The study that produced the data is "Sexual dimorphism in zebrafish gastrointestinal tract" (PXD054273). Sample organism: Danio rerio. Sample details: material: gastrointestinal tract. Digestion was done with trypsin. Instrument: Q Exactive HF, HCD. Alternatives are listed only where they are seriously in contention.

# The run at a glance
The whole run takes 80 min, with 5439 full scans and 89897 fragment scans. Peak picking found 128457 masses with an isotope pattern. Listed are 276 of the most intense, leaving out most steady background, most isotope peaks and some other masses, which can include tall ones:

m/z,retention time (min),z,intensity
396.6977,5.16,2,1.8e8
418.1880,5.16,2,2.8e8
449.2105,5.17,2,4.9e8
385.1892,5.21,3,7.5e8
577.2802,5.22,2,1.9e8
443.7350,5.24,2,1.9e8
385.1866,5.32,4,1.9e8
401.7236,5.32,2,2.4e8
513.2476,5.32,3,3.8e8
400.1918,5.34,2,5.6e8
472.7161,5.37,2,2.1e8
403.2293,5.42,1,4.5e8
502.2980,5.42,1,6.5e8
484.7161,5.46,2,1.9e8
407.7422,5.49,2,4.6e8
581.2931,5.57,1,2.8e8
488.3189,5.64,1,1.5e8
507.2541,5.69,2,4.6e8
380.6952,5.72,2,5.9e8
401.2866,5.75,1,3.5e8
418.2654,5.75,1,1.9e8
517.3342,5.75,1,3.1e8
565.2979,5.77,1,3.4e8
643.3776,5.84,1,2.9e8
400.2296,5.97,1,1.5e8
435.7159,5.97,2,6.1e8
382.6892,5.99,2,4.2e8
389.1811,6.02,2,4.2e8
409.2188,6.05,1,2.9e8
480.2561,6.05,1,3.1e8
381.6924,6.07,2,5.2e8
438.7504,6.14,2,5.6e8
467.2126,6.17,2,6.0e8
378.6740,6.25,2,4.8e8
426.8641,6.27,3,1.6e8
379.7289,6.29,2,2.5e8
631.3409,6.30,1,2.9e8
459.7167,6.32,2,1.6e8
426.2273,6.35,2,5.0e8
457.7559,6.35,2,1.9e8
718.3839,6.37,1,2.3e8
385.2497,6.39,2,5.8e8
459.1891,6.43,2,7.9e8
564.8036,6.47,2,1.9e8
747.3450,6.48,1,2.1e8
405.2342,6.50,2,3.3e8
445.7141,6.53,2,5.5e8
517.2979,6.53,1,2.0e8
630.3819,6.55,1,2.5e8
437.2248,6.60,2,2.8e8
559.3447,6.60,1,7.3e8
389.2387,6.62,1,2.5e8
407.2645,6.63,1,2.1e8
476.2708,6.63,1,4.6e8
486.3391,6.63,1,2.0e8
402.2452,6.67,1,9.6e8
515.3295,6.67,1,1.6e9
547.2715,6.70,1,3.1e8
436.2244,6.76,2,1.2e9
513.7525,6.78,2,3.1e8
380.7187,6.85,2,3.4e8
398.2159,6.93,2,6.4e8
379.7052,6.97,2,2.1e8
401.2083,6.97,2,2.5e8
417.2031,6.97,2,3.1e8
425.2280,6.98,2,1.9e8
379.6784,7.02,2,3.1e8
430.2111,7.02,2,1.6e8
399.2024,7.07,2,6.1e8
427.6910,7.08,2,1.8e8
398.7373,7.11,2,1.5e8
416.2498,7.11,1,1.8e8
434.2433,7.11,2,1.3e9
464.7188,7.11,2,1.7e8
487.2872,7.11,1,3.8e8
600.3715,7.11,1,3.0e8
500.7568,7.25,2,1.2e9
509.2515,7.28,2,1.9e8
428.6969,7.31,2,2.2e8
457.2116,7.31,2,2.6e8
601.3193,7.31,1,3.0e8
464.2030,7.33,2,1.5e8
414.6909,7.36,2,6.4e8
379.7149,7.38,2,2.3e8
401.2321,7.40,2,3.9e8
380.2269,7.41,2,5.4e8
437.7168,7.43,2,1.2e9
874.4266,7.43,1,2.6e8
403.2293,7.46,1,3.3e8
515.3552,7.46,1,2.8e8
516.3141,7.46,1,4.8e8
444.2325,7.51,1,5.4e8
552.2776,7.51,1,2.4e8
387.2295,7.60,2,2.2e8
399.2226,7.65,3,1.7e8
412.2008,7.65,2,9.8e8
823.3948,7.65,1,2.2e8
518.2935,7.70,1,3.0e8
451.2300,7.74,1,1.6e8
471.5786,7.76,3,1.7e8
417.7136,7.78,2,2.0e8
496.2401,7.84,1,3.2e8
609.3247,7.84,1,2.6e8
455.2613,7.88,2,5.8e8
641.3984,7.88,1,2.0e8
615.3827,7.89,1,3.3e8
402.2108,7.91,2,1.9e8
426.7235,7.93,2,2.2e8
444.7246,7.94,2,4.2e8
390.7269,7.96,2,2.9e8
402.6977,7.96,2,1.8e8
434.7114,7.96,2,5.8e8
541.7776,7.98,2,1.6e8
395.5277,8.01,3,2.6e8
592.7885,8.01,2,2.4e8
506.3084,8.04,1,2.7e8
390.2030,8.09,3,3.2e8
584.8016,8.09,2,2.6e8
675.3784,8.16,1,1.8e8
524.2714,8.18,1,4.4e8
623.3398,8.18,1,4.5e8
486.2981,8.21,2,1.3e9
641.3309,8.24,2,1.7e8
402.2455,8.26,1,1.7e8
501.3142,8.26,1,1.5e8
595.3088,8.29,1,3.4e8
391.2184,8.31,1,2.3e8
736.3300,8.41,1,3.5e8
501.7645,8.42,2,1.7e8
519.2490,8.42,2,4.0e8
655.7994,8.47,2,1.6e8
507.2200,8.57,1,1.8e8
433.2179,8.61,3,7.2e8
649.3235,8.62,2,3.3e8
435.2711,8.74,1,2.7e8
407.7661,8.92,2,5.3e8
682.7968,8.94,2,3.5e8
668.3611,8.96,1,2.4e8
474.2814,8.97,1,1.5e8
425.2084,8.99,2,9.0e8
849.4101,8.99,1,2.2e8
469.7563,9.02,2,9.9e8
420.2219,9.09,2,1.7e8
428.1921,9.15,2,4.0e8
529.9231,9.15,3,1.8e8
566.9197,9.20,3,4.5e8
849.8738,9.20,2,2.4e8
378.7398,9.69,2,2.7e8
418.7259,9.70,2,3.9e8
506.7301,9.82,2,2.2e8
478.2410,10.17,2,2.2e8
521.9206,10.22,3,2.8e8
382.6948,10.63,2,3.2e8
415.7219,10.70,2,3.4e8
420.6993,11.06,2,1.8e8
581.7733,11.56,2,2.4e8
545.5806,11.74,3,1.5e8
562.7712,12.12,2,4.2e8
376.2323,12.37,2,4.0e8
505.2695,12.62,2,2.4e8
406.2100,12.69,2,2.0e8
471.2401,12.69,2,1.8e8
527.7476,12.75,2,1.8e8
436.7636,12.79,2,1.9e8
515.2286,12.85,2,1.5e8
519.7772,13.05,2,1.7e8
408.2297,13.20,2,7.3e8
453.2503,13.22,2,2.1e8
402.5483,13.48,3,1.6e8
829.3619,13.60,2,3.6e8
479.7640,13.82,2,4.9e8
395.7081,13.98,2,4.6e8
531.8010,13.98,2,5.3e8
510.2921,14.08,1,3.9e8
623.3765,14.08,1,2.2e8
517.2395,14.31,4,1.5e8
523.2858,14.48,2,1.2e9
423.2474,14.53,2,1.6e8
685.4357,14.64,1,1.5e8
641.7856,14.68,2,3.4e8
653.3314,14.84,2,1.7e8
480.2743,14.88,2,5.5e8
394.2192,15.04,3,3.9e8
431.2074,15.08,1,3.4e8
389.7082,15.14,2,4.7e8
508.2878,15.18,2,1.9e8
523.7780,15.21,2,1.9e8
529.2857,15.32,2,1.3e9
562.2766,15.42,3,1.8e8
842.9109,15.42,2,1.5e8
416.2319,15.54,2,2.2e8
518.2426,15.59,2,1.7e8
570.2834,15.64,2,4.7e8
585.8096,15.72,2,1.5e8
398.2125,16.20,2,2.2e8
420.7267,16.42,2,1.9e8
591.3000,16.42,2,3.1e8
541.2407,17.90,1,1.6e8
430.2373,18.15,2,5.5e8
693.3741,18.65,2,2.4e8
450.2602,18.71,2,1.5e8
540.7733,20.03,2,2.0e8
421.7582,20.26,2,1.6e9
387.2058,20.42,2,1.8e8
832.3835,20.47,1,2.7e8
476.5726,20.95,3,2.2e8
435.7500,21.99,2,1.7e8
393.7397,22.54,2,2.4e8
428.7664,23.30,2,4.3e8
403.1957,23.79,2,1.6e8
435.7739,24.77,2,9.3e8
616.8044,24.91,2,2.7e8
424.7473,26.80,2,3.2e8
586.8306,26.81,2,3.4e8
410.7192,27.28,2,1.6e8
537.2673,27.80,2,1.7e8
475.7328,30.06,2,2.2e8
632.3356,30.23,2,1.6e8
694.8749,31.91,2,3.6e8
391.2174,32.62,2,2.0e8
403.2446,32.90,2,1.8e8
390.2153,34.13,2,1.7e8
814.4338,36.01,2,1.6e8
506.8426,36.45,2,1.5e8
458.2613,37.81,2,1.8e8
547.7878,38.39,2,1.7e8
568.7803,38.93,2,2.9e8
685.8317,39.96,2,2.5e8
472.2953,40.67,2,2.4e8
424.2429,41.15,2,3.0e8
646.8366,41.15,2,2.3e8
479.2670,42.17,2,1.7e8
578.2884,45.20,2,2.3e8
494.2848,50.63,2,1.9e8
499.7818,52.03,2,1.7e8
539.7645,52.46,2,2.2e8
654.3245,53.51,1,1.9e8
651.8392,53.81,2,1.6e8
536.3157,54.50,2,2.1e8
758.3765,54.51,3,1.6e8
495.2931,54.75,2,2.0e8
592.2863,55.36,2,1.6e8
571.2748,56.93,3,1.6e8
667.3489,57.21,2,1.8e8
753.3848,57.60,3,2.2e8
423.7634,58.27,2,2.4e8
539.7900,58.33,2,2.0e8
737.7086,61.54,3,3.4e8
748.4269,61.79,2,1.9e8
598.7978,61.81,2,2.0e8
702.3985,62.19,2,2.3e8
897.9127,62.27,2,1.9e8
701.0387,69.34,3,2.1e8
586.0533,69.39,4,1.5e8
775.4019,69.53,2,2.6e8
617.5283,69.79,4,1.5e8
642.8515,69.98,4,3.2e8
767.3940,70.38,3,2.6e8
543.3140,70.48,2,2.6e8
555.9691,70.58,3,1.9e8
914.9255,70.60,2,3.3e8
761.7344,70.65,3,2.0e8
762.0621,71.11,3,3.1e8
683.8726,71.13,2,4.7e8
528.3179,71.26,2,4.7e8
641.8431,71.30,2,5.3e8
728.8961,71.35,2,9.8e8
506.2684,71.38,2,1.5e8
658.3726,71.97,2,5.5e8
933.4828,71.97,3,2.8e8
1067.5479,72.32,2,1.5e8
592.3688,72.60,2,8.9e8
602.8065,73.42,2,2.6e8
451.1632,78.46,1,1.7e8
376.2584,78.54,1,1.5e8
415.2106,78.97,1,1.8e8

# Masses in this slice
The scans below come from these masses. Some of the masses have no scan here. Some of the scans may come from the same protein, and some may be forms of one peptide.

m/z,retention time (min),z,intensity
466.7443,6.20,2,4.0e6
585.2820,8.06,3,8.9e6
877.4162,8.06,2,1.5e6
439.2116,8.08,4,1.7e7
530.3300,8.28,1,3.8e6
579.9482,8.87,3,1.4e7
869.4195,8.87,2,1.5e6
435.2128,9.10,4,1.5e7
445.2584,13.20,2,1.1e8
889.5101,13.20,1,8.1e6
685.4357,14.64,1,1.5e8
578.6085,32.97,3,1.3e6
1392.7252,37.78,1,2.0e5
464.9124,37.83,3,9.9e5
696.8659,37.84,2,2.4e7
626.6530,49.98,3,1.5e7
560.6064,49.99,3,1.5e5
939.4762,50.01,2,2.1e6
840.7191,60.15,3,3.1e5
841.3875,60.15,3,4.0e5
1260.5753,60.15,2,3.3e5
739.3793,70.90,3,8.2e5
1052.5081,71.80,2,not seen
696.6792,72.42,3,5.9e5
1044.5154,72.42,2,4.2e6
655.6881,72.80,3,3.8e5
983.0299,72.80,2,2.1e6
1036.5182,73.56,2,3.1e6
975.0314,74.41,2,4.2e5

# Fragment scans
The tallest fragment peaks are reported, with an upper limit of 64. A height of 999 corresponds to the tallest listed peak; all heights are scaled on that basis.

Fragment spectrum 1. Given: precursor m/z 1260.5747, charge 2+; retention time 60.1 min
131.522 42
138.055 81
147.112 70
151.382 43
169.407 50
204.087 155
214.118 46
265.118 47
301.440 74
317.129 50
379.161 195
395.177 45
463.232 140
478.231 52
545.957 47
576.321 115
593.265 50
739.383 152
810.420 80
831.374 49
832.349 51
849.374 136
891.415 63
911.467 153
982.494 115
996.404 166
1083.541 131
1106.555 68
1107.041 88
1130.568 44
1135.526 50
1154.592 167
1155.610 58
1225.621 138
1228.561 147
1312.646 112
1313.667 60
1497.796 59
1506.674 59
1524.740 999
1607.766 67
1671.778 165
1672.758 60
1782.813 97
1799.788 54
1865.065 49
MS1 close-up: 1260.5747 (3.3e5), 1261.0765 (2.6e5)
Suggested sequence: TYNVDQQM(ox)PDSAATATAYLC(cam)GVK 99%
Protein: alkaline phosphatase (alpi.2, Q4QRJ9)
Annotation: 147.112: y1+, 214.118: internal NV, 265.118: b2+, 317.129: internal C(cam)GV, 379.161: b3+, 463.232: y4+, 478.231: b4+, 576.321: y5+, 593.265: b5+, 739.383: y6+, 810.420: y7+, 831.374: b7-H2O+, 832.349: b7-NH3+, 849.374: b7+, 891.415: y17-H2O++, 911.467: y8+, 982.494: y9+, 996.404: b8+, 1083.541: y10+, 1154.592: y11+, 1225.621: y12+, 1312.646: y13+, 1524.740: y15+, 1607.766: y16-CH4SO+, 1671.778: y16+, 1782.813: y17-NH3+

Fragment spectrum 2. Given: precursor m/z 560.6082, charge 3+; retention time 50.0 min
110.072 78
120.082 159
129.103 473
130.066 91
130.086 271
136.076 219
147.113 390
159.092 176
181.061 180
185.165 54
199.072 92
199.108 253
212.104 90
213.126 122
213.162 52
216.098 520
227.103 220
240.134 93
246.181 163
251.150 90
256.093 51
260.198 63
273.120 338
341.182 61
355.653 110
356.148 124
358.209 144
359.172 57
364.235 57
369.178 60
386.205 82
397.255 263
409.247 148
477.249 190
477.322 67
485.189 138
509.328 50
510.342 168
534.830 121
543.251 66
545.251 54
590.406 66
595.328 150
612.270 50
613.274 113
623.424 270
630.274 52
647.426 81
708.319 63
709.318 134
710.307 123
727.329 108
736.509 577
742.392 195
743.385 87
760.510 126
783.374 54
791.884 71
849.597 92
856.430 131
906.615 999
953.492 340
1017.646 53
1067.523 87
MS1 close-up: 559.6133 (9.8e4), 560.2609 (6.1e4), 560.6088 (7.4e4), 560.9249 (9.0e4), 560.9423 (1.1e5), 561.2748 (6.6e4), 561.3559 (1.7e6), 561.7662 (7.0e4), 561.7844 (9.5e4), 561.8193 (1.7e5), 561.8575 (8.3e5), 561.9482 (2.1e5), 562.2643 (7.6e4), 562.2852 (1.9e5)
Suggested sequence: PEEEKNPNFWYVK 99%
Protein: alkaline phosphatase (alpi.2, Q4QRJ9)
Annotation: 120.082: imm(F), 129.103: y1-H2O+, 130.086: y1-NH3+, 136.076: imm(Y), 147.113: y1+, 159.092: imm(W), 199.108: a2+, 212.104: internal NP, 227.103: b2+, 246.181: y2+, 355.653: b6-NH3++, 356.148: b3+, 359.172: internal PNF, 409.247: y3+, 477.249: y7++, 485.189: b4+, 543.251: b9++, 545.251: internal PNFW, 595.328: y4+, 613.274: b5+, 708.319: internal PNFWY, 709.318: b6-H2O+, 710.307: b6-NH3+, 727.329: b6+, 742.392: y5+, 783.374: y12-NH3++, 791.884: y12++, 856.430: y6+, 953.492: y7+, 1067.523: y8+

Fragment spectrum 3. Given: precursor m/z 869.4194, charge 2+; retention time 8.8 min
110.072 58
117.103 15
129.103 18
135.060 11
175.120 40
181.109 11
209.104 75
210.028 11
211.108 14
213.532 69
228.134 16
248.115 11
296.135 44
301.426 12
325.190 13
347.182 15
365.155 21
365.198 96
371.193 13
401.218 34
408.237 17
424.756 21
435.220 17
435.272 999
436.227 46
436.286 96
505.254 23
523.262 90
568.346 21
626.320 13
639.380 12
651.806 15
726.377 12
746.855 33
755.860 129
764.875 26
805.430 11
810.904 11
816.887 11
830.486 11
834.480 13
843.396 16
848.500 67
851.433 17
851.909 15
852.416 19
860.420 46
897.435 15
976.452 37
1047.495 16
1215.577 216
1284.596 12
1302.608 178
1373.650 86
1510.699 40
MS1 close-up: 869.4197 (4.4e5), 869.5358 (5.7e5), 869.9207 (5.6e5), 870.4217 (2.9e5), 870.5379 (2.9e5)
Suggested sequence: VQHASPAASYSHTPER 99%
Protein: alkaline phosphatase (alpi.2, Q4QRJ9)
Annotation: 110.072: imm(H), 175.120: y1+, 181.109: internal HA-CO, 209.104: internal HA, 211.108: b2-NH3+, 228.134: b2+, 296.135: internal HAS, 347.182: b3-H2O+, 365.198: b3+, 401.218: y3+, 408.237: a4+, 436.227: b4+, 505.254: b5-H2O+, 523.262: b5+, 651.806: y12++, 746.855: y14-H2O++, 755.860: y14++, 860.420: p-H2O++, 976.452: y8+, 1047.495: y9+, 1215.577: y11+, 1284.596: y12-H2O+, 1302.608: y12+, 1373.650: y13+, 1510.699: y14+

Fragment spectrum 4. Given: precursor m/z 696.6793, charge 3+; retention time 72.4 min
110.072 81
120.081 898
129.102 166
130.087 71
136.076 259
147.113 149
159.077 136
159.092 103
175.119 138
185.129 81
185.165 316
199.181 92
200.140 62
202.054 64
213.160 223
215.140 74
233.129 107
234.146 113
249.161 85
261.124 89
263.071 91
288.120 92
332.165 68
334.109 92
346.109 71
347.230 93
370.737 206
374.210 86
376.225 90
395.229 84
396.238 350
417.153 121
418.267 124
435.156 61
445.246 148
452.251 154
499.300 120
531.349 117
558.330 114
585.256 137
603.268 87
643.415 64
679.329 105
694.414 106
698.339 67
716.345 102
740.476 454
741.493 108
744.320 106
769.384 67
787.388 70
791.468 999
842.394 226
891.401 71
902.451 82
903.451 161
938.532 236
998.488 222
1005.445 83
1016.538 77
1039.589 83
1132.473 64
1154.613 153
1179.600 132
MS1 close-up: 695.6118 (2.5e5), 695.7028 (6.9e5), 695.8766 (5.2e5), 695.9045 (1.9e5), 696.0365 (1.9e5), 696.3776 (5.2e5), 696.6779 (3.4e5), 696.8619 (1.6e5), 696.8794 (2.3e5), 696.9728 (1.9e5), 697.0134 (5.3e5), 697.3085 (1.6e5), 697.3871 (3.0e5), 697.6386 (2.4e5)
Suggested sequence: TGEESVLAM(ox)DTFPYLALSK 99%
Protein: alkaline phosphatase (alpi.2, Q4QRJ9)
Annotation: 120.081: imm(F), 129.102: y1-H2O+, 130.087: y1-NH3+, 136.076: imm(Y), 147.113: y1+, 159.077: b2+, 185.129: internal LA, 185.165: internal VL-CO, 213.160: internal VL, 233.129: internal PY-CO, 234.146: y2+, 261.124: internal PY, 263.071: internal M(ox)D, 288.120: b3+, 332.165: internal LAM(ox), 334.109: internal AM(ox)D, 347.230: y3+, 374.210: internal PYL, 396.238: y7++, 418.267: y4+, 435.156: internal AM(ox)DT, 445.246: internal PYLA, 531.349: y5+, 558.330: internal PYLAL, 585.256: b6-H2O+, 603.268: b6+, 694.414: y6+, 698.339: b7-H2O+, 716.345: b7+, 787.388: b8+, 791.468: y7+, 938.532: y8+, 1039.589: y9+, 1154.613: y10+

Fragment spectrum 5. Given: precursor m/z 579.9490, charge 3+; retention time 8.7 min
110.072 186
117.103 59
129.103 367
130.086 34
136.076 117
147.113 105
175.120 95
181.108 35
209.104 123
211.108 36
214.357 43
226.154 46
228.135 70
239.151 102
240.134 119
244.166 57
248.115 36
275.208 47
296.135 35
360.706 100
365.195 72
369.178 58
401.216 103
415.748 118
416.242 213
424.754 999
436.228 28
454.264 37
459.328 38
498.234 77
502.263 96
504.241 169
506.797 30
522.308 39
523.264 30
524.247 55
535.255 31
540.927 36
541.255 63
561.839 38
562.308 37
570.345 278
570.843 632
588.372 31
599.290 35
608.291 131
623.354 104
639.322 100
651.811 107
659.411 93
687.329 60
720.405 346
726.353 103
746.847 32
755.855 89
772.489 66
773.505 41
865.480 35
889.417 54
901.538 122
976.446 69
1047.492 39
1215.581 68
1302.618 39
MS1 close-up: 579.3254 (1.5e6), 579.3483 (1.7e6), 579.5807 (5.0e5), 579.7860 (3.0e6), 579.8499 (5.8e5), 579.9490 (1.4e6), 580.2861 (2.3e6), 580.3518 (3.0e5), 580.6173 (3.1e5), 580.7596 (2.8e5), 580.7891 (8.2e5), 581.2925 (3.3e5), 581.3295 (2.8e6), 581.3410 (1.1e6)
Same neutral mass as scan 3, in a different charge state and at about the same time. The peaks in common include that scan's y1+, y3+, y8+, y9+, y11+, y12+, y12++ and y14++.
Suggested sequence: VQHASPAASYSHTPER 99%
Protein: alkaline phosphatase (alpi.2, Q4QRJ9)
Annotation: 110.072: imm(H), 136.076: imm(Y), 175.120: y1+, 211.108: b2-NH3+, 228.135: b2+, 240.134: internal PAA, 296.135: internal HAS, 365.195: b3+, 401.216: y3+, 436.228: b4+, 498.234: b10-NH3++, 502.263: y4+, 504.241: y14+++, 523.264: b5+, 524.247: y9++, 541.255: b11-H2O++, 599.290: y11-H2O++, 608.291: y11++, 639.322: y5+, 651.811: y12++, 687.329: y13++, 726.353: y6+, 746.847: y14-H2O++, 755.855: y14++, 889.417: y7+, 976.446: y8+, 1047.492: y9+, 1215.581: y11+, 1302.618: y12+
Probable co-eluting peptide: QKEIAEALKK [z=2] - 147.113: y1+, 275.208: y2+, 459.328: y4+, 588.372: y5+, 659.411: y6+, 901.538: y8+

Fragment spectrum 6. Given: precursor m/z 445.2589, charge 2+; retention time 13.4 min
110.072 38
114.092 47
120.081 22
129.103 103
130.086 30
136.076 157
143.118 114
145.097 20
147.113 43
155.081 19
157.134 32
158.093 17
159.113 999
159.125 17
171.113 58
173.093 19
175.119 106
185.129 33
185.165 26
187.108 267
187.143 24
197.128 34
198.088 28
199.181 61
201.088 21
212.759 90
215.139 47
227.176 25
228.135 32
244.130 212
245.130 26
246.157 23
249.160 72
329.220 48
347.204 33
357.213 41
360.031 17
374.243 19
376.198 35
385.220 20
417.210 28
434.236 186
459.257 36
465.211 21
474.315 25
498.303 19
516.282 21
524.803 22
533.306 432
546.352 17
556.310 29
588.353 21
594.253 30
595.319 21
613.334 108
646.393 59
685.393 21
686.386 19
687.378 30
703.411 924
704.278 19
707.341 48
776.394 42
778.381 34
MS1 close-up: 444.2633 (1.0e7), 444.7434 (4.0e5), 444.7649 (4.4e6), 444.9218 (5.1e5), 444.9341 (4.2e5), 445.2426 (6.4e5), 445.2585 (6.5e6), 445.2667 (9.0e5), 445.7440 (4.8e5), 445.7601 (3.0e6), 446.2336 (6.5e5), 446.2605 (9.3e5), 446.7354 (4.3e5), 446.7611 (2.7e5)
Suggested sequence: SVGIVSTAR 99%
Protein: alkaline phosphatase (alpi.2, Q4QRJ9)
Annotation: 143.118: internal GI-CO, 145.097: internal TA-CO, 155.081: internal TA-H2O, 158.093: y1-NH3+, 159.113: a2+, 171.113: internal GI, 173.093: internal TA, 175.119: y1+, 187.108: b2+, 244.130: b3+, 246.157: y2+, 329.220: a4+, 347.204: y3+, 357.213: b4+, 417.210: y4-NH3+, 434.236: y4+, 516.282: y5-NH3+, 533.306: y5+, 646.393: y6+, 686.386: y7-NH3+, 703.411: y7+

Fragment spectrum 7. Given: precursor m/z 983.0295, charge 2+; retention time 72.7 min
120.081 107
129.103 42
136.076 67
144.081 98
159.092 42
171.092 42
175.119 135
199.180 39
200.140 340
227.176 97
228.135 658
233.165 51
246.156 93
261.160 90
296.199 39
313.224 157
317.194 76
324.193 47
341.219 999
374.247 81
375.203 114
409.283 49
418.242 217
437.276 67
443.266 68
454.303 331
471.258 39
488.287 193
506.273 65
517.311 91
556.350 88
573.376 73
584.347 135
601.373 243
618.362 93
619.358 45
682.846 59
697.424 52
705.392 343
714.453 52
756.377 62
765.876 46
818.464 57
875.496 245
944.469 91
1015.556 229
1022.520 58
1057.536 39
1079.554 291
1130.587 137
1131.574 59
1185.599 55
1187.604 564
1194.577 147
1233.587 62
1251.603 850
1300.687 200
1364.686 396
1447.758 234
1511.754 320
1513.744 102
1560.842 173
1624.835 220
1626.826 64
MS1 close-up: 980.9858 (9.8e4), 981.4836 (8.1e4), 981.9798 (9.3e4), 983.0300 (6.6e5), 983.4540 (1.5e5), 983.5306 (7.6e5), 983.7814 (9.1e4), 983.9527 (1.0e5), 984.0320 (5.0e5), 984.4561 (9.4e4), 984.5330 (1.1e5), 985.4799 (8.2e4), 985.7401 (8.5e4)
Suggested sequence: NLILFLGDGM(ox)GISTVTAAR 99%
Protein: alkaline phosphatase (alpi.2, Q4QRJ9)
Annotation: 120.081: imm(F), 175.119: y1+, 199.180: internal LI-CO, 200.140: a2+, 227.176: internal LI, 228.135: b2+, 233.165: internal LF-CO, 246.156: y2+, 261.160: internal LF, 313.224: a3+, 317.194: y3+, 324.193: b3-NH3+, 341.219: b3+, 374.247: internal ILF, 418.242: y4+, 437.276: b4-NH3+, 454.303: b4+, 517.311: y5+, 573.376: a5+, 584.347: b5-NH3+, 601.373: b5+, 618.362: y6+, 682.846: y14++, 697.424: b6-NH3+, 705.392: y7+, 714.453: b6+, 756.377: y15++, 875.496: y9+, 1015.556: y11-CH4SO+, 1079.554: y11+, 1130.587: y12-CH4SO+, 1187.604: y13-CH4SO+, 1194.577: y12+, 1233.587: y13-H2O+, 1251.603: y13+, 1300.687: y14-CH4SO+, 1364.686: y14+, 1447.758: y15-CH4SO+, 1511.754: y15+, 1560.842: y16-CH4SO+, 1624.835: y16+

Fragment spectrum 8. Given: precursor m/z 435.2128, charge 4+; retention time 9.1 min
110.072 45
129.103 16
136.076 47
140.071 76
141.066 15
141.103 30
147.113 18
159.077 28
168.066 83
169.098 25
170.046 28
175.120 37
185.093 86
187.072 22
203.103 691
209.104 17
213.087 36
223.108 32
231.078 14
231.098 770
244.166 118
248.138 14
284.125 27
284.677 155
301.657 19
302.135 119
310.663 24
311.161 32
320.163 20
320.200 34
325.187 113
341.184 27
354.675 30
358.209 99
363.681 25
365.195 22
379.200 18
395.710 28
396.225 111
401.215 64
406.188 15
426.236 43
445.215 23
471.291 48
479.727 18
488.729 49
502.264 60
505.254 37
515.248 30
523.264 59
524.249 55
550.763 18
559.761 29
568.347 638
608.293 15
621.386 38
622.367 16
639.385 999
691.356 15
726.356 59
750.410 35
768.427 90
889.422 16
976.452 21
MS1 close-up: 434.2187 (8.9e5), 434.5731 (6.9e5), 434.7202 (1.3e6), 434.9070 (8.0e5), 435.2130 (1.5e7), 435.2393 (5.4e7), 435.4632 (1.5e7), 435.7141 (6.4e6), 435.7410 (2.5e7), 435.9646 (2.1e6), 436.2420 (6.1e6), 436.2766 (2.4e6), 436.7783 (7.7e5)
The same neutral mass as scan 3, at another charge and at about the same time. Shared peaks include scan 3's b3+, b5+, y1+, y3+ and y8+.
Suggested sequence: VQHASPAASYSHTPER 99%
Protein: alkaline phosphatase (alpi.2, Q4QRJ9)
Annotation: 110.072: imm(H), 136.076: imm(Y), 175.120: y1+, 301.657: b6-H2O++, 310.663: b6++, 311.161: y5-H2O++, 320.163: y5++, 354.675: y6-H2O++, 363.681: y6++, 365.195: b3+, 401.215: y3+, 445.215: y7++, 479.727: y8-H2O++, 488.729: y8++, 502.264: y4+, 505.254: b5-H2O+, 515.248: y9-H2O++, 523.264: b5+, 524.249: y9++, 550.763: y10-H2O++, 559.761: y10++, 608.293: y11++, 691.356: b7+, 726.356: y6+, 889.422: y7+, 976.452: y8+

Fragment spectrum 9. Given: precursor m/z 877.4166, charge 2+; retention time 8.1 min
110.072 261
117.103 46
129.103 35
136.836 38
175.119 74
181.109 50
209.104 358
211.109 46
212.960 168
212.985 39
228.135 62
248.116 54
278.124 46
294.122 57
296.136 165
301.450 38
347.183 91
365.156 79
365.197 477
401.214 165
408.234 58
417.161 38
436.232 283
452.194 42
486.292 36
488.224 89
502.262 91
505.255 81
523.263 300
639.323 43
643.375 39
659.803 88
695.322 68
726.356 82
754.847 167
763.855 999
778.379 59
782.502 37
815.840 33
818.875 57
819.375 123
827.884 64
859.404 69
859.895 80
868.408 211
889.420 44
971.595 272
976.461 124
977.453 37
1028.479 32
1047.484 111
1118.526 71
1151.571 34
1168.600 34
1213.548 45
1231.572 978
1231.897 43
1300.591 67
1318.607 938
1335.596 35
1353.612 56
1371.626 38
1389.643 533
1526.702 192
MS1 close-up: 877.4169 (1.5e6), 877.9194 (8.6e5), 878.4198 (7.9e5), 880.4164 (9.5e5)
Against scan 5, the neutral mass is about 15.99 Da heavier. Recurring here: scan 5's y1+, y3+, y4+, y5+, y6+, y7+, y8+ and y9+. Shifted by that mass, divided by the ion's charge: scan 5's y11+ to 1231.572, y12+ to 1318.607, y12++ to 659.803, y13++ to 695.322, y14++ to 763.855.
Suggested sequence: VQHASP(ox)AASYSHTPER 90%
Protein: alkaline phosphatase (alpi.2, Q4QRJ9)
Annotation: 110.072: imm(H), 175.119: y1+, 181.109: internal HA-CO, 209.104: internal HA, 211.109: b2-NH3+, 228.135: b2+, 278.124: internal HAS-H2O, 296.136: internal HAS, 347.183: b3-H2O+, 365.197: b3+, 401.214: y3+, 408.234: a4+, 436.232: b4+, 502.262: y4+, 505.255: b5-H2O+, 523.263: b5+, 639.323: y5+, 659.803: y12++, 695.322: y13++, 726.356: y6+, 754.847: y14-H2O++, 763.855: y14++, 778.379: b8+, 818.875: y15-H2O++, 819.375: y15-NH3++, 827.884: y15++, 868.408: p-H2O++, 889.420: y7+, 976.461: y8+, 1028.479: b10+, 1047.484: y9+, 1118.526: y10+, 1213.548: y11-H2O+, 1231.572: y11+, 1300.591: y12-H2O+, 1318.607: y12+, 1335.596: b13-H2O+, 1353.612: b13+, 1371.626: y13-H2O+, 1389.643: y13+, 1526.702: y14+

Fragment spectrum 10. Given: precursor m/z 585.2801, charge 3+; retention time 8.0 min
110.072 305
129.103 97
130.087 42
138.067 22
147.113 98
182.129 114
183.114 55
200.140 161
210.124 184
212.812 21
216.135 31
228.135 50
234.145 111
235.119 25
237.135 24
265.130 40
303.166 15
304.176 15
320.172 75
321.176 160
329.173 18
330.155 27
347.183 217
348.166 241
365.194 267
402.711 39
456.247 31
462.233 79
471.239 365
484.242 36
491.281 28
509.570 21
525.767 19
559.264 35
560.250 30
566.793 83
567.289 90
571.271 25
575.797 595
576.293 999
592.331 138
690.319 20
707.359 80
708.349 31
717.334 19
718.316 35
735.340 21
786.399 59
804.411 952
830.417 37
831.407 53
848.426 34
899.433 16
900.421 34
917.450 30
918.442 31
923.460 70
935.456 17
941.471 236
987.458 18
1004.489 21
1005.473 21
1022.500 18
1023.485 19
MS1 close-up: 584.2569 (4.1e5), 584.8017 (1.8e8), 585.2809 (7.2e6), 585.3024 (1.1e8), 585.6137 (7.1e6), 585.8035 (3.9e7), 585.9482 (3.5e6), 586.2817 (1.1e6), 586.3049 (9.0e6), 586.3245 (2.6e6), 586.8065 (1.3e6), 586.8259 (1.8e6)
Suggested sequence: none found

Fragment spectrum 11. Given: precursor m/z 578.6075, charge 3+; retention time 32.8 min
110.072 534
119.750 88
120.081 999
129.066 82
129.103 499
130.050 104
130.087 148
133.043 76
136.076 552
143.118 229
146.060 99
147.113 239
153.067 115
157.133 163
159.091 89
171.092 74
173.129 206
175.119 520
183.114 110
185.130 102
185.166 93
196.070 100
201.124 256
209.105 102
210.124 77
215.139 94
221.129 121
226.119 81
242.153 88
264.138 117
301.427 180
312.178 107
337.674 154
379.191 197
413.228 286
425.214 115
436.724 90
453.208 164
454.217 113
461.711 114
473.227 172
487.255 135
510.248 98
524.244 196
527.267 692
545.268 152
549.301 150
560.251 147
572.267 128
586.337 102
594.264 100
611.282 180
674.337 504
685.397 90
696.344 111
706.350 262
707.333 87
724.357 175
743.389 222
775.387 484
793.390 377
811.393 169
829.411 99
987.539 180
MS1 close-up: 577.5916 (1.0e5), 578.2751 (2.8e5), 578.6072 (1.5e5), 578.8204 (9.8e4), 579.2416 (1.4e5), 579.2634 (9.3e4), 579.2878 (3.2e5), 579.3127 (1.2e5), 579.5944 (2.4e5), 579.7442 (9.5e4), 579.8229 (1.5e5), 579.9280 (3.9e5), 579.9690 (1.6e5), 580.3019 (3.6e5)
Suggested sequence: DSLHASLSM(ox)TFNTHR picked at isotope +1 99%
Protein: alkaline phosphatase (alpi.2, Q4QRJ9)
Annotation: 110.072: imm(H), 120.081: imm(F), 173.129: internal SL-CO, 175.119: y1+, 183.114: internal SL-H2O, 201.124: internal SL, 209.105: internal HA, 264.138: y4++, 312.178: y2+, 337.674: y5++, 379.191: y6-H2O++, 413.228: y3+, 425.214: a4+, 453.208: b4+, 461.711: y7++, 473.227: y12+++, 510.248: y4-NH3+, 524.244: b5+, 527.267: y4+, 572.267: p-H2O+++, 611.282: b6+, 674.337: y5+, 706.350: b7-H2O+, 724.357: b7+, 775.387: y6+, 793.390: b8-H2O+, 811.393: b8+

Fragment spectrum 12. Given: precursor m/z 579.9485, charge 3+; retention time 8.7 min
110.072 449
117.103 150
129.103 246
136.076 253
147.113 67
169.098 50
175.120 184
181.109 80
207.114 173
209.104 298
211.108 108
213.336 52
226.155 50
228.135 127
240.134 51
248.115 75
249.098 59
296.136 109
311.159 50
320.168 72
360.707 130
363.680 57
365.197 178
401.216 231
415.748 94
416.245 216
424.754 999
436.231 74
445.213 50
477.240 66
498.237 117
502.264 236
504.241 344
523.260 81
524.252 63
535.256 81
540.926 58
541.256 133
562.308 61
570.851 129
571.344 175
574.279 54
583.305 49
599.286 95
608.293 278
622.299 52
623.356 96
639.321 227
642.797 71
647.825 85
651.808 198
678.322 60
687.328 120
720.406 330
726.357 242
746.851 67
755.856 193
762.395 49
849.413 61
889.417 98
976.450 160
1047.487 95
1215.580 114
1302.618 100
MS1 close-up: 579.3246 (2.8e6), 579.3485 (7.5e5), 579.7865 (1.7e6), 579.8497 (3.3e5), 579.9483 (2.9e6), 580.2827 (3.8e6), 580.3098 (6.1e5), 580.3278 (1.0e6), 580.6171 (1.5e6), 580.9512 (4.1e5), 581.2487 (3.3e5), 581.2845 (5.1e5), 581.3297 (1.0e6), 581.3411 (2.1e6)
The same neutral mass as scan 3, in a different charge state and at about the same time. Recurring here: that scan's y1+, y3+, y8+, y9+, y11+, y12+, y12++ and y14++.
Suggested sequence: VQHASPAASYSHTPER 99%
Protein: alkaline phosphatase (alpi.2, Q4QRJ9)
Annotation: 110.072: imm(H), 136.076: imm(Y), 169.098: internal PA, 175.120: y1+, 181.109: internal HA-CO, 209.104: internal HA, 211.108: b2-NH3+, 228.135: b2+, 240.134: internal PAA, 296.136: internal HAS, 311.159: y5-H2O++, 320.168: y5++, 363.680: y6++, 365.197: b3+, 401.216: y3+, 436.231: b4+, 445.213: y7++, 498.237: b10-NH3++, 502.264: y4+, 504.241: y14+++, 523.260: b5+, 524.252: y9++, 541.256: b11-H2O++, 574.279: p-NH3+++, 599.286: y11-H2O++, 608.293: y11++, 622.299: y5-NH3+, 639.321: y5+, 642.797: y12-H2O++, 651.808: y12++, 678.322: y13-H2O++, 687.328: y13++, 726.357: y6+, 746.851: y14-H2O++, 755.856: y14++, 762.395: b8+, 889.417: y7+, 976.450: y8+, 1047.487: y9+, 1215.580: y11+, 1302.618: y12+

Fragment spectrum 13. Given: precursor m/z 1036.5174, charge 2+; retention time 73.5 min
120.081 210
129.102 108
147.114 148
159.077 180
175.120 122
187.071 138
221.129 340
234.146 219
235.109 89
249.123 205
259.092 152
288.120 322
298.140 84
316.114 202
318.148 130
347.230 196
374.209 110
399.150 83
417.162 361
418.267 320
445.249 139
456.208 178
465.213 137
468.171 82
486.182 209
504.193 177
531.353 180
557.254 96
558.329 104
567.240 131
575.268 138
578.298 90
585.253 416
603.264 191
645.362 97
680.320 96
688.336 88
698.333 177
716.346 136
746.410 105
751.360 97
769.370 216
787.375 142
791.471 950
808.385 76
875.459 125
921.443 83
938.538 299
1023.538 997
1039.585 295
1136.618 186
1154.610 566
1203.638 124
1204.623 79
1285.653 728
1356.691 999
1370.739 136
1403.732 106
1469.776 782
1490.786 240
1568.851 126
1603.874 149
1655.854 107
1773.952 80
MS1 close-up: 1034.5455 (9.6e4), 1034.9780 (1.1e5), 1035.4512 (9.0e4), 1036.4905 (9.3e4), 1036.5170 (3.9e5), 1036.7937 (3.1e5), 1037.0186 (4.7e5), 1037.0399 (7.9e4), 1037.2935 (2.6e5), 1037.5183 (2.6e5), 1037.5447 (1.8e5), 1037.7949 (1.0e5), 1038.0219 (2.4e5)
Against scan 4, this peptide measures about 16.00 Da lighter. Recurring here: that scan's y2+, y3+, y4+, y5+, y7+, y8+, y9+ and y10+.
Suggested sequence: TGEESVLAMDTFPYLALSK 99%
Protein: alkaline phosphatase (alpi.2, Q4QRJ9)
Annotation: 120.081: imm(F), 129.102: y1-H2O+, 147.114: y1+, 159.077: b2+, 187.071: internal GE, 221.129: internal TF-CO, 234.146: y2+, 249.123: internal TF, 259.092: internal EE, 288.120: b3+, 316.114: internal GEE, 347.230: y3+, 374.209: internal PYL, 399.150: b4-H2O+, 417.162: b4+, 418.267: y4+, 445.249: internal PYLA, 486.182: b5-H2O+, 504.193: b5+, 531.353: y5+, 558.329: internal PYLAL, 575.268: a6+, 585.253: b6-H2O+, 603.264: b6+, 645.362: internal PYLALS, 698.333: b7-H2O+, 716.346: b7+, 769.370: b8-H2O+, 791.471: y7+, 938.538: y8+, 1039.585: y9+, 1154.610: y10+, 1285.653: y11+, 1356.691: y12+, 1469.776: y13+, 1568.851: y14+

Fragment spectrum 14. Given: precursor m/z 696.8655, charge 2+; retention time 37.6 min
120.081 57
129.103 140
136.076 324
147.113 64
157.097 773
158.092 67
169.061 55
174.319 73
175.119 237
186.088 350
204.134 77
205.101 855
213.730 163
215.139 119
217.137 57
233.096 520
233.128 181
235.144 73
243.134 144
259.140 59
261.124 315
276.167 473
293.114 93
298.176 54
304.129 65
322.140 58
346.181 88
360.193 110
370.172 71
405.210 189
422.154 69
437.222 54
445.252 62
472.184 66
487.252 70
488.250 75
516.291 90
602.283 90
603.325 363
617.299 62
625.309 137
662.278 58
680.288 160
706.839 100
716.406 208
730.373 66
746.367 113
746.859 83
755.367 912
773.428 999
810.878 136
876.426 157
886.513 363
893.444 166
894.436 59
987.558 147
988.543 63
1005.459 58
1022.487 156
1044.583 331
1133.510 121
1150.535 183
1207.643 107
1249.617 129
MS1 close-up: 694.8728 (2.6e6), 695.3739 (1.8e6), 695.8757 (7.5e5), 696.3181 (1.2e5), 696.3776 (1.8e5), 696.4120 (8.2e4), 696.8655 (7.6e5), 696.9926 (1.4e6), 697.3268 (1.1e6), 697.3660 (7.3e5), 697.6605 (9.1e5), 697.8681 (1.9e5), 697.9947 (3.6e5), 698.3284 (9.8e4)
Suggested sequence: ANYGTLGLSAAAQR 99%
Protein: alkaline phosphatase (alpi.2, Q4QRJ9)
Annotation: 136.076: imm(Y), 158.092: a2+, 169.061: b2-NH3+, 175.119: y1+, 186.088: b2+, 304.129: internal YGT-H2O, 322.140: internal YGT, 445.252: y4+, 516.291: y5+, 603.325: y6+, 716.406: y7+, 773.428: y8+, 886.513: y9+, 987.558: y10+, 1044.583: y11+, 1207.643: y12+

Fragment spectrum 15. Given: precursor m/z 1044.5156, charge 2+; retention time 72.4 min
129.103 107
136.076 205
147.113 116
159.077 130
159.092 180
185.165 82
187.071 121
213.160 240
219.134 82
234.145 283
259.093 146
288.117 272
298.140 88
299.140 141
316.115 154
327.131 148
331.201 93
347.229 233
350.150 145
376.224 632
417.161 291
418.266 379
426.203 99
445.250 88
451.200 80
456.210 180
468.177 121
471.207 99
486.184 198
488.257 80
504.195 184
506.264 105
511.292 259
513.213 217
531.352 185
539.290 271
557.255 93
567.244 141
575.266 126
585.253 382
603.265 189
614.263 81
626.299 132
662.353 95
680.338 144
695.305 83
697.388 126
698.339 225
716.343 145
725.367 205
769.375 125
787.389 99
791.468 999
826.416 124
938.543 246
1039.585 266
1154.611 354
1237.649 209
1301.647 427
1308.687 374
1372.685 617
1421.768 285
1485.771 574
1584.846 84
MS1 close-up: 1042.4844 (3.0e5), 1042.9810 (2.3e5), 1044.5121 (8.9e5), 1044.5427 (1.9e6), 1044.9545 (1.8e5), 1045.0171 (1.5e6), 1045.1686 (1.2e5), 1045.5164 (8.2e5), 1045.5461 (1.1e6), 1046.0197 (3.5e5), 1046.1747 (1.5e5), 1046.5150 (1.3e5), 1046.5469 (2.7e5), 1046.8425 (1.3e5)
Same neutral mass as scan 4, at another charge and at about the same time. Shared peaks include scan 4's y2+, y3+, y4+, y5+, y7+, y8+, y9+ and y10+.
Suggested sequence: TGEESVLAM(ox)DTFPYLALSK 99%
Protein: alkaline phosphatase (alpi.2, Q4QRJ9)
Annotation: 129.103: y1-H2O+, 136.076: imm(Y), 147.113: y1+, 159.077: b2+, 185.165: internal VL-CO, 187.071: internal GE, 213.160: internal VL, 234.145: y2+, 259.093: internal EE, 288.117: b3+, 316.115: internal GEE, 347.229: y3+, 417.161: b4+, 418.266: y4+, 486.184: b5-H2O+, 504.195: b5+, 511.292: y9-H2O++, 531.352: y5+, 575.266: a6+, 585.253: b6-H2O+, 603.265: b6+, 698.339: b7-H2O+, 716.343: b7+, 769.375: b8-H2O+, 787.389: b8+, 791.468: y7+, 938.543: y8+, 1039.585: y9+, 1154.611: y10+, 1237.649: y11-CH4SO+, 1301.647: y11+, 1308.687: y12-CH4SO+, 1372.685: y12+, 1421.768: y13-CH4SO+, 1485.771: y13+, 1584.846: y14+

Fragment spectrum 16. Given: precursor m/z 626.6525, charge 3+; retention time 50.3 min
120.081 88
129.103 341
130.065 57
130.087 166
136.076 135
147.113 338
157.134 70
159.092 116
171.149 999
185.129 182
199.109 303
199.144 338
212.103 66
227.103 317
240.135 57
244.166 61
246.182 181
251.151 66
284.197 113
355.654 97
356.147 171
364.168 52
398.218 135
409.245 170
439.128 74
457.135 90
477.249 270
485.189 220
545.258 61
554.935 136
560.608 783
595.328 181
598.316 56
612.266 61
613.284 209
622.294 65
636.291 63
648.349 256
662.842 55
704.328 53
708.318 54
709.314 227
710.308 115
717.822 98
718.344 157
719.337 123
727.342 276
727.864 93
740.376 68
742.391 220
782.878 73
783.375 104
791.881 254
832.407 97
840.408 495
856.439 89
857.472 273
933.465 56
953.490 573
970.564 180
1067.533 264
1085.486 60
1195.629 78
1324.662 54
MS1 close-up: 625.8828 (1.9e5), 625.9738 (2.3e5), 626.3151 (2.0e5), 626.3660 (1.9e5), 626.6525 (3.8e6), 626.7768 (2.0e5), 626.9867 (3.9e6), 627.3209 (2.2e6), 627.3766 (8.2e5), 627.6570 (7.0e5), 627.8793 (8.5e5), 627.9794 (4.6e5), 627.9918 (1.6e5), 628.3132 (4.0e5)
Compared with scan 2, the neutral mass is about 198.13 Da heavier. The two peak together, so the shorter may have broken off the longer in the ion source. Recurring here: scan 2's y3+, y4+, y5+, y6+, y7+, y7++, y8+ and y12++.
Suggested sequence: VVPEEEKNPNFWYVK 99%
Protein: alkaline phosphatase (alpi.2, Q4QRJ9)
Annotation: 120.081: imm(F), 129.103: y1-H2O+, 130.087: y1-NH3+, 136.076: imm(Y), 147.113: y1+, 159.092: imm(W), 171.149: a2+, 199.109: internal PE-CO, 199.144: b2+, 212.103: internal NP, 227.103: internal PE, 246.182: y2+, 356.147: internal PEE, 409.245: y3+, 477.249: y7++, 485.189: internal PEEE, 560.608: y13+++, 595.328: y4+, 598.316: y9++, 613.284: internal PEEEK, 662.842: y10++, 708.318: internal PNFWY, 742.391: y5+, 782.878: y12-H2O++, 783.375: y12-NH3++, 791.881: y12++, 840.408: y13++, 856.439: y6+, 953.490: y7+, 1067.533: y8+, 1195.629: y9+, 1324.662: y10+

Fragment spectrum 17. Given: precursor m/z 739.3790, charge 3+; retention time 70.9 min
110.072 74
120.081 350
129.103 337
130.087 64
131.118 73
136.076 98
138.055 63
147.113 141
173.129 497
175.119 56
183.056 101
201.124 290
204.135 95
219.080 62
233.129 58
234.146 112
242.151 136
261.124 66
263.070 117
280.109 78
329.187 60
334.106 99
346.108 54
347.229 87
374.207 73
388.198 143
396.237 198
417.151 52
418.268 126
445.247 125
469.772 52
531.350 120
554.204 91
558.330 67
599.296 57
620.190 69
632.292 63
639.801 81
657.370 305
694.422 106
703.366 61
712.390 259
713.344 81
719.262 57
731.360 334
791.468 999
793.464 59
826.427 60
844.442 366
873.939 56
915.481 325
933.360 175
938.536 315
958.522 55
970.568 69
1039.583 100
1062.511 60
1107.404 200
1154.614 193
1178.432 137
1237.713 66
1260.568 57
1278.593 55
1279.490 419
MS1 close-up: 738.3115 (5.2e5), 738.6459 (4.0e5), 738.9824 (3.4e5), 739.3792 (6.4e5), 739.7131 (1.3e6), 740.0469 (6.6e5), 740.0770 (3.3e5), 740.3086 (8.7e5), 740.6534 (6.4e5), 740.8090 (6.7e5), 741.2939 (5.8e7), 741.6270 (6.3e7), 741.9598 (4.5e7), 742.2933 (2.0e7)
Relative to scan 15, the neutral mass is about 128.10 Da heavier. The peaks in common include that scan's y2+, y3+, y4+, y5+, y7+, y8+, y9+ and y10+. Moved by the same mass: that scan's b5+ to 632.292 (b6+ here), b6+ to 731.360 (b7+ here), b7+ to 844.442 (b8+ here), b8+ to 915.481 (b9+ here).
Suggested sequence: KTGEESVLAM(ox)DTFPYLALSK 99%
Protein: alkaline phosphatase (alpi.2, Q4QRJ9)
Annotation: 120.081: imm(F), 129.103: y1-H2O+, 130.087: y1-NH3+, 136.076: imm(Y), 147.113: y1+, 201.124: y4-NH3++, 219.080: internal AM(ox), 233.129: internal PY-CO, 234.146: y2+, 261.124: internal PY, 263.070: internal M(ox)D, 334.106: internal AM(ox)D, 347.229: y3+, 374.207: internal PYL, 396.237: y7++, 418.268: y4+, 445.247: internal PYLA, 469.772: y8++, 531.350: y5+, 558.330: internal PYLAL, 632.292: b6+, 639.801: b12++, 694.422: y6+, 703.366: a7+, 731.360: b7+, 791.468: y7+, 826.427: b8-H2O+, 844.442: b8+, 915.481: b9+, 938.536: y8+, 1039.583: y9+, 1062.511: b10+, 1154.614: y10+, 1260.568: b12-H2O+, 1278.593: b12+

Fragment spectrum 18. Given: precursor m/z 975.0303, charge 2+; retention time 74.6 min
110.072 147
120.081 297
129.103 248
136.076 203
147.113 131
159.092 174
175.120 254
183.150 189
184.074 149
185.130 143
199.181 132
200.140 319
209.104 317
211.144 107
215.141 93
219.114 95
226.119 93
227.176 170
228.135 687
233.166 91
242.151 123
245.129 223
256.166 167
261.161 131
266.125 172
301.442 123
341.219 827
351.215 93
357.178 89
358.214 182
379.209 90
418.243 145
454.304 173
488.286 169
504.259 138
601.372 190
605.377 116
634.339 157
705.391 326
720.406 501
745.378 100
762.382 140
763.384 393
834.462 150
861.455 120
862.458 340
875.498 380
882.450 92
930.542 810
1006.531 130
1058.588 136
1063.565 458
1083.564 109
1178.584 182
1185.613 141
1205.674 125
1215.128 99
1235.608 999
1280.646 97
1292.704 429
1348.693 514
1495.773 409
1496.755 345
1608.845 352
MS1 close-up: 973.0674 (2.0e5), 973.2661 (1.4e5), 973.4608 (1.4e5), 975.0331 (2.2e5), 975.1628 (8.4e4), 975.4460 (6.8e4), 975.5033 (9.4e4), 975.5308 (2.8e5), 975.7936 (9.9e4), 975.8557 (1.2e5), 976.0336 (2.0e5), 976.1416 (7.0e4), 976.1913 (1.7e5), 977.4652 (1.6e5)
Relative to scan 7, this peptide measures about 16.00 Da lighter. Shared peaks include that scan's b2+, b3+, b4+, b5+, y1+, y4+, y7+ and y9+. Shifted by that mass: scan 7's y11+ to 1063.565, y12+ to 1178.584, y13+ to 1235.608, y14+ to 1348.693, y15+ to 1495.773.
Suggested sequence: NLILFLGDGMGISTVTAAR 99%
Protein: alkaline phosphatase (alpi.2, Q4QRJ9)
Annotation: 120.081: imm(F), 175.120: y1+, 199.181: internal LI-CO, 200.140: a2+, 227.176: internal LI, 228.135: b2+, 233.166: internal LF-CO, 261.161: internal LF, 341.219: b3+, 418.243: y4+, 454.304: b4+, 601.372: b5+, 705.391: y7+, 875.498: y9+, 1006.531: y10+, 1063.565: y11+, 1178.584: y12+, 1235.608: y13+, 1348.693: y14+, 1495.773: y15+, 1608.845: y16+

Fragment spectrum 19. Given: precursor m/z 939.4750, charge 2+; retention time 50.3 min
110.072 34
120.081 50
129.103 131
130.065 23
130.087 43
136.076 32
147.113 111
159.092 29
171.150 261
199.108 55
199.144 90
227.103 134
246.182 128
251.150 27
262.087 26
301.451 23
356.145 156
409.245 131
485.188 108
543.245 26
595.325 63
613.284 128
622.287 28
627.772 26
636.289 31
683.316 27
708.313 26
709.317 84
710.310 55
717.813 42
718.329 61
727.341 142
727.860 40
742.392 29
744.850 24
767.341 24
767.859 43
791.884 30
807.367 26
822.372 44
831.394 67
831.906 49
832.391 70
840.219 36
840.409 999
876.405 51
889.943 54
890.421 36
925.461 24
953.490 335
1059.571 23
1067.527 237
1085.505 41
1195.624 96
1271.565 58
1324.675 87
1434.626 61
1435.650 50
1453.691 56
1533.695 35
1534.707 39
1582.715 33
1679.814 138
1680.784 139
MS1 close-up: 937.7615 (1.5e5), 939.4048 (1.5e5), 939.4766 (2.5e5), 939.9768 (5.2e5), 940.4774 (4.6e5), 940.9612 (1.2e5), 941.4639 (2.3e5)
Same neutral mass as scan 16, at another charge and at about the same time. Recurring here: that scan's y4+, y5+, y7+, y8+, y9+, y10+, y12++ and y13++.
Suggested sequence: VVPEEEKNPNFWYVK 99%
Protein: alkaline phosphatase (alpi.2, Q4QRJ9)
Annotation: 120.081: imm(F), 129.103: y1-H2O+, 130.087: y1-NH3+, 136.076: imm(Y), 147.113: y1+, 159.092: imm(W), 171.150: a2+, 199.108: internal PE-CO, 199.144: b2+, 227.103: internal PE, 246.182: y2+, 356.145: internal PEE, 409.245: y3+, 485.188: internal PEEE, 595.325: y4+, 613.284: internal PEEEK, 683.316: b6+, 708.313: internal PNFWY, 742.392: y5+, 791.884: y12++, 831.394: y13-H2O++, 831.906: y13-NH3++, 840.409: y13++, 889.943: y14++, 925.461: b8+, 953.490: y7+, 1067.527: y8+, 1195.624: y9+, 1324.675: y10+, 1453.691: y11+, 1679.814: y13+

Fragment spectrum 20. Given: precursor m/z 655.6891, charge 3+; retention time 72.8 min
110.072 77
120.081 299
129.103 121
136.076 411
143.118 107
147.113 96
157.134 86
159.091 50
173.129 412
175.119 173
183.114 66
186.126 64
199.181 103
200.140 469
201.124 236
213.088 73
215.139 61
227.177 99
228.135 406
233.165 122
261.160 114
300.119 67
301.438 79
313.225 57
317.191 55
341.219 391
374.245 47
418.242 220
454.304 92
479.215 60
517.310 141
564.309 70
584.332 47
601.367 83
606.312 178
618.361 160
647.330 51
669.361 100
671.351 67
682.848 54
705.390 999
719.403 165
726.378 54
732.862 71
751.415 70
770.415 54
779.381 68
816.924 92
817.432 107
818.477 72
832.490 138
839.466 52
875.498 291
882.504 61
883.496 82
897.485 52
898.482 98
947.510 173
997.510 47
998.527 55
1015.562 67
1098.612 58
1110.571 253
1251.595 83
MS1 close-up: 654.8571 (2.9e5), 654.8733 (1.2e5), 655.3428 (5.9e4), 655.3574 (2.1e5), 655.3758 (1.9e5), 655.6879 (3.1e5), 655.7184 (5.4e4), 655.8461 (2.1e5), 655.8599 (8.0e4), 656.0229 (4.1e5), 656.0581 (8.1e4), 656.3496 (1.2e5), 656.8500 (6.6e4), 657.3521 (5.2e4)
The same neutral mass as scan 7, in a different charge state and at about the same time. Recurring here: that scan's y3+, y4+, y5+, y6+, y7+, y9+, y13+ and y14++.
Suggested sequence: NLILFLGDGM(ox)GISTVTAAR 99%
Protein: alkaline phosphatase (alpi.2, Q4QRJ9)
Annotation: 120.081: imm(F), 173.129: internal IS-CO, 175.119: y1+, 183.114: internal IS-H2O, 199.181: internal LI-CO, 200.140: a2+, 201.124: internal IS, 227.177: internal LI, 228.135: b2+, 233.165: internal LF-CO, 261.160: internal LF, 313.225: a3+, 317.191: y3+, 341.219: b3+, 374.245: internal ILF, 418.242: y4+, 454.304: b4+, 517.310: y5+, 601.367: b5+, 618.361: y6+, 682.848: y14++, 705.390: y7+, 818.477: y8+, 875.498: y9+, 1251.595: y13+

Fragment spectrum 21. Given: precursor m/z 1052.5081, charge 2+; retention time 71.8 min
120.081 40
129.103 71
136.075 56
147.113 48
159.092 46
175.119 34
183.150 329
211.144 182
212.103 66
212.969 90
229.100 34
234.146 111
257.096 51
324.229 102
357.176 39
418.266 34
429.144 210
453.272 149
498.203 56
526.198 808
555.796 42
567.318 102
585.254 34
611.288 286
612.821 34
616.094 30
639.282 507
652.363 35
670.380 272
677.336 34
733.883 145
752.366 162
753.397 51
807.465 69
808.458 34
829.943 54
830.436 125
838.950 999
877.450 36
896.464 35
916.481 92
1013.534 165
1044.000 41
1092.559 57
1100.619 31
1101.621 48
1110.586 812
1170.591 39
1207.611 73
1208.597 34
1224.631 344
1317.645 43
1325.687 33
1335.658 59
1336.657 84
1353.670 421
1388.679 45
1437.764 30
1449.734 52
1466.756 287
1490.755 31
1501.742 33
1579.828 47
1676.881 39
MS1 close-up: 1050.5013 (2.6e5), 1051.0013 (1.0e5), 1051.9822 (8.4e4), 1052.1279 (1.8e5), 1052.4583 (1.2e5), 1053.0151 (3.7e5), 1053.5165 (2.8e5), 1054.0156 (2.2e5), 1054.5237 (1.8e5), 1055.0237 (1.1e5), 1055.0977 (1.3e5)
Suggested sequence: TGEESVLAM(ox)DTFP(ox)YLALSK 35%
Protein: alkaline phosphatase (alpi.2, Q4QRJ9), if the peptide is right
Annotation: 120.081: imm(F), 129.103: y1-H2O+, 136.075: imm(Y), 147.113: y1+, 234.146: y2+, 418.266: y4+, 585.254: b6-H2O+, 807.465: y7+, 1044.000: p-NH3++, 1170.591: y10+, 1317.645: y11+, 1388.679: y12+, 1437.764: y13-CH4SO+, 1501.742: y13+

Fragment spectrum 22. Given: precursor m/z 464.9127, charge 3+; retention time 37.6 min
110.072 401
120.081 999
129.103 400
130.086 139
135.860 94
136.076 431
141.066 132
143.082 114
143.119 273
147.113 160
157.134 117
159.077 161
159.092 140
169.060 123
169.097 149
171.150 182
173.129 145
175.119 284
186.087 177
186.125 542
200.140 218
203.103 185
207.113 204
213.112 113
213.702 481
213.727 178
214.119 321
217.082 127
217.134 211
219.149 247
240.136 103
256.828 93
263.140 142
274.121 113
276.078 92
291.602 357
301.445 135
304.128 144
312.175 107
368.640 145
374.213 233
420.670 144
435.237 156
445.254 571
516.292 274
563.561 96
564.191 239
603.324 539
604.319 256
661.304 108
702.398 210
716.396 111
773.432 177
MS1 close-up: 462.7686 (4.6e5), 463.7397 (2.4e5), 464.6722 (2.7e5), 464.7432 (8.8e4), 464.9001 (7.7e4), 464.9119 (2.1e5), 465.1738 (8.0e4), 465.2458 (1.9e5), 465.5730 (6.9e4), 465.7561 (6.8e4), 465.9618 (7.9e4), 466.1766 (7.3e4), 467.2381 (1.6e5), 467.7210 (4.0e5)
Same neutral mass as scan 14, at another charge and at about the same time. Recurring here: that scan's b2+, y1+, y4+, y5+, y6+, y7+ and y8+.
Suggested sequence: ANYGTLGLSAAAQR 99%
Protein: alkaline phosphatase (alpi.2, Q4QRJ9)
Annotation: 136.076: imm(Y), 169.060: b2-NH3+, 175.119: y1+, 186.087: b2+, 214.119: internal AAA, 374.213: y3+, 445.254: y4+, 516.292: y5+, 603.324: y6+, 604.319: y12++, 716.396: y7+, 773.432: y8+

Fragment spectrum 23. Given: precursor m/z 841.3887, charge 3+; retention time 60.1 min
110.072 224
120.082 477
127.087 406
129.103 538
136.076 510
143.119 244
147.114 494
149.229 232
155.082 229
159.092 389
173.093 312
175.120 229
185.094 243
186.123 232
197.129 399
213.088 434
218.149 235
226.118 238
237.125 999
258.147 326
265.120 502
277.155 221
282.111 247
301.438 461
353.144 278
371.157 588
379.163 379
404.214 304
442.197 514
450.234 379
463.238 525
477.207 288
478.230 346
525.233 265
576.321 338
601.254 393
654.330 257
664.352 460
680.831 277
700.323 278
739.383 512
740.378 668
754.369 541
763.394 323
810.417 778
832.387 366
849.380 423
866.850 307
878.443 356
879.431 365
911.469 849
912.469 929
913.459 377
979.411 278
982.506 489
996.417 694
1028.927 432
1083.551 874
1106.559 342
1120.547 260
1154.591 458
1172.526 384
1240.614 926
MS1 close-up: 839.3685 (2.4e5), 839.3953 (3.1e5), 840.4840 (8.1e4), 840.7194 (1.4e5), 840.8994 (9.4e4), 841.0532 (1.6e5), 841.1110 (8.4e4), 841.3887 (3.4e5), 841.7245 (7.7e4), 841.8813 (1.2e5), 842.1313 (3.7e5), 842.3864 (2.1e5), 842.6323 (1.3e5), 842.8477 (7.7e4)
Suggested sequence: TYNVDQQM(ox)PDSAATATAYLC(cam)GVK picked at isotope +2 98%
Protein: alkaline phosphatase (alpi.2, Q4QRJ9)
Annotation: 129.103: y1-H2O+, 136.076: imm(Y), 147.114: y1+, 237.125: a2+, 265.120: b2+, 371.157: internal PDSA, 379.163: b3+, 442.197: internal PDSAA, 450.234: a4+, 463.238: y4+, 478.230: b4+, 576.321: y5+, 739.383: y6+, 754.369: y15-NH3++, 810.417: y7+, 849.380: b7+, 911.469: y8+, 912.469: y8+ isotope, 982.506: y9+, 996.417: b8+, 1083.551: y10+, 1154.591: y11+

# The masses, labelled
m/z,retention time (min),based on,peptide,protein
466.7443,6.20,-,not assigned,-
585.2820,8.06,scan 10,not assigned,-
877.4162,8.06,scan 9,VQHASP(ox)AASYSHTPER,alpi.2
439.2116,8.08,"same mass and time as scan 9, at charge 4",VQHASP(ox)AASYSHTPER,alpi.2
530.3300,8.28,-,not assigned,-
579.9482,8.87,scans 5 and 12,VQHASPAASYSHTPER,alpi.2
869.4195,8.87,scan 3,VQHASPAASYSHTPER,alpi.2
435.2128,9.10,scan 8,VQHASPAASYSHTPER,alpi.2
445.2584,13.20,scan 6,SVGIVSTAR,alpi.2
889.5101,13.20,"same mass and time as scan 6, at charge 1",SVGIVSTAR,alpi.2
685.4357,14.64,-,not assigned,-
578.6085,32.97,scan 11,DSLHASLSM(ox)TFNTHR picked at isotope +1,alpi.2
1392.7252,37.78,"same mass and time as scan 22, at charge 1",ANYGTLGLSAAAQR,alpi.2
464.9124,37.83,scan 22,ANYGTLGLSAAAQR,alpi.2
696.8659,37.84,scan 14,ANYGTLGLSAAAQR,alpi.2
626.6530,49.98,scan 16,VVPEEEKNPNFWYVK,alpi.2
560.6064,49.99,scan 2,PEEEKNPNFWYVK,alpi.2
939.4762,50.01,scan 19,VVPEEEKNPNFWYVK,alpi.2
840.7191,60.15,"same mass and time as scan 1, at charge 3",TYNVDQQM(ox)PDSAATATAYLC(cam)GVK,alpi.2
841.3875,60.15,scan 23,TYNVDQQM(ox)PDSAATATAYLC(cam)GVK picked at isotope +2,alpi.2
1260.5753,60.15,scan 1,TYNVDQQM(ox)PDSAATATAYLC(cam)GVK,alpi.2
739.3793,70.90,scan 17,KTGEESVLAM(ox)DTFPYLALSK,alpi.2
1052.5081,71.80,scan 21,TGEESVLAM(ox)DTFP(ox)YLALSK (only a guess),"alpi.2, if the peptide is right"
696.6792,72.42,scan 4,TGEESVLAM(ox)DTFPYLALSK,alpi.2
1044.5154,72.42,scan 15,TGEESVLAM(ox)DTFPYLALSK,alpi.2
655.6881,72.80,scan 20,NLILFLGDGM(ox)GISTVTAAR,alpi.2
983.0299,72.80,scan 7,NLILFLGDGM(ox)GISTVTAAR,alpi.2
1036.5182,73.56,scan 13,TGEESVLAMDTFPYLALSK,alpi.2
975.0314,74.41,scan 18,NLILFLGDGMGISTVTAAR,alpi.2

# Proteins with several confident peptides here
- Scans 1, 2, 3, 4, 5, 6, 7, 8, 9, 11, 12, 13, 14, 15, 16, 17, 18, 19, 20, 22 and 23: 10 peptides of alkaline phosphatase (alpi.2, Q4QRJ9). These scans cover residues 24-38, 41-55, 58-76, 85-141 and 165-189 of its 521 residues. Scan 21 may belong here too.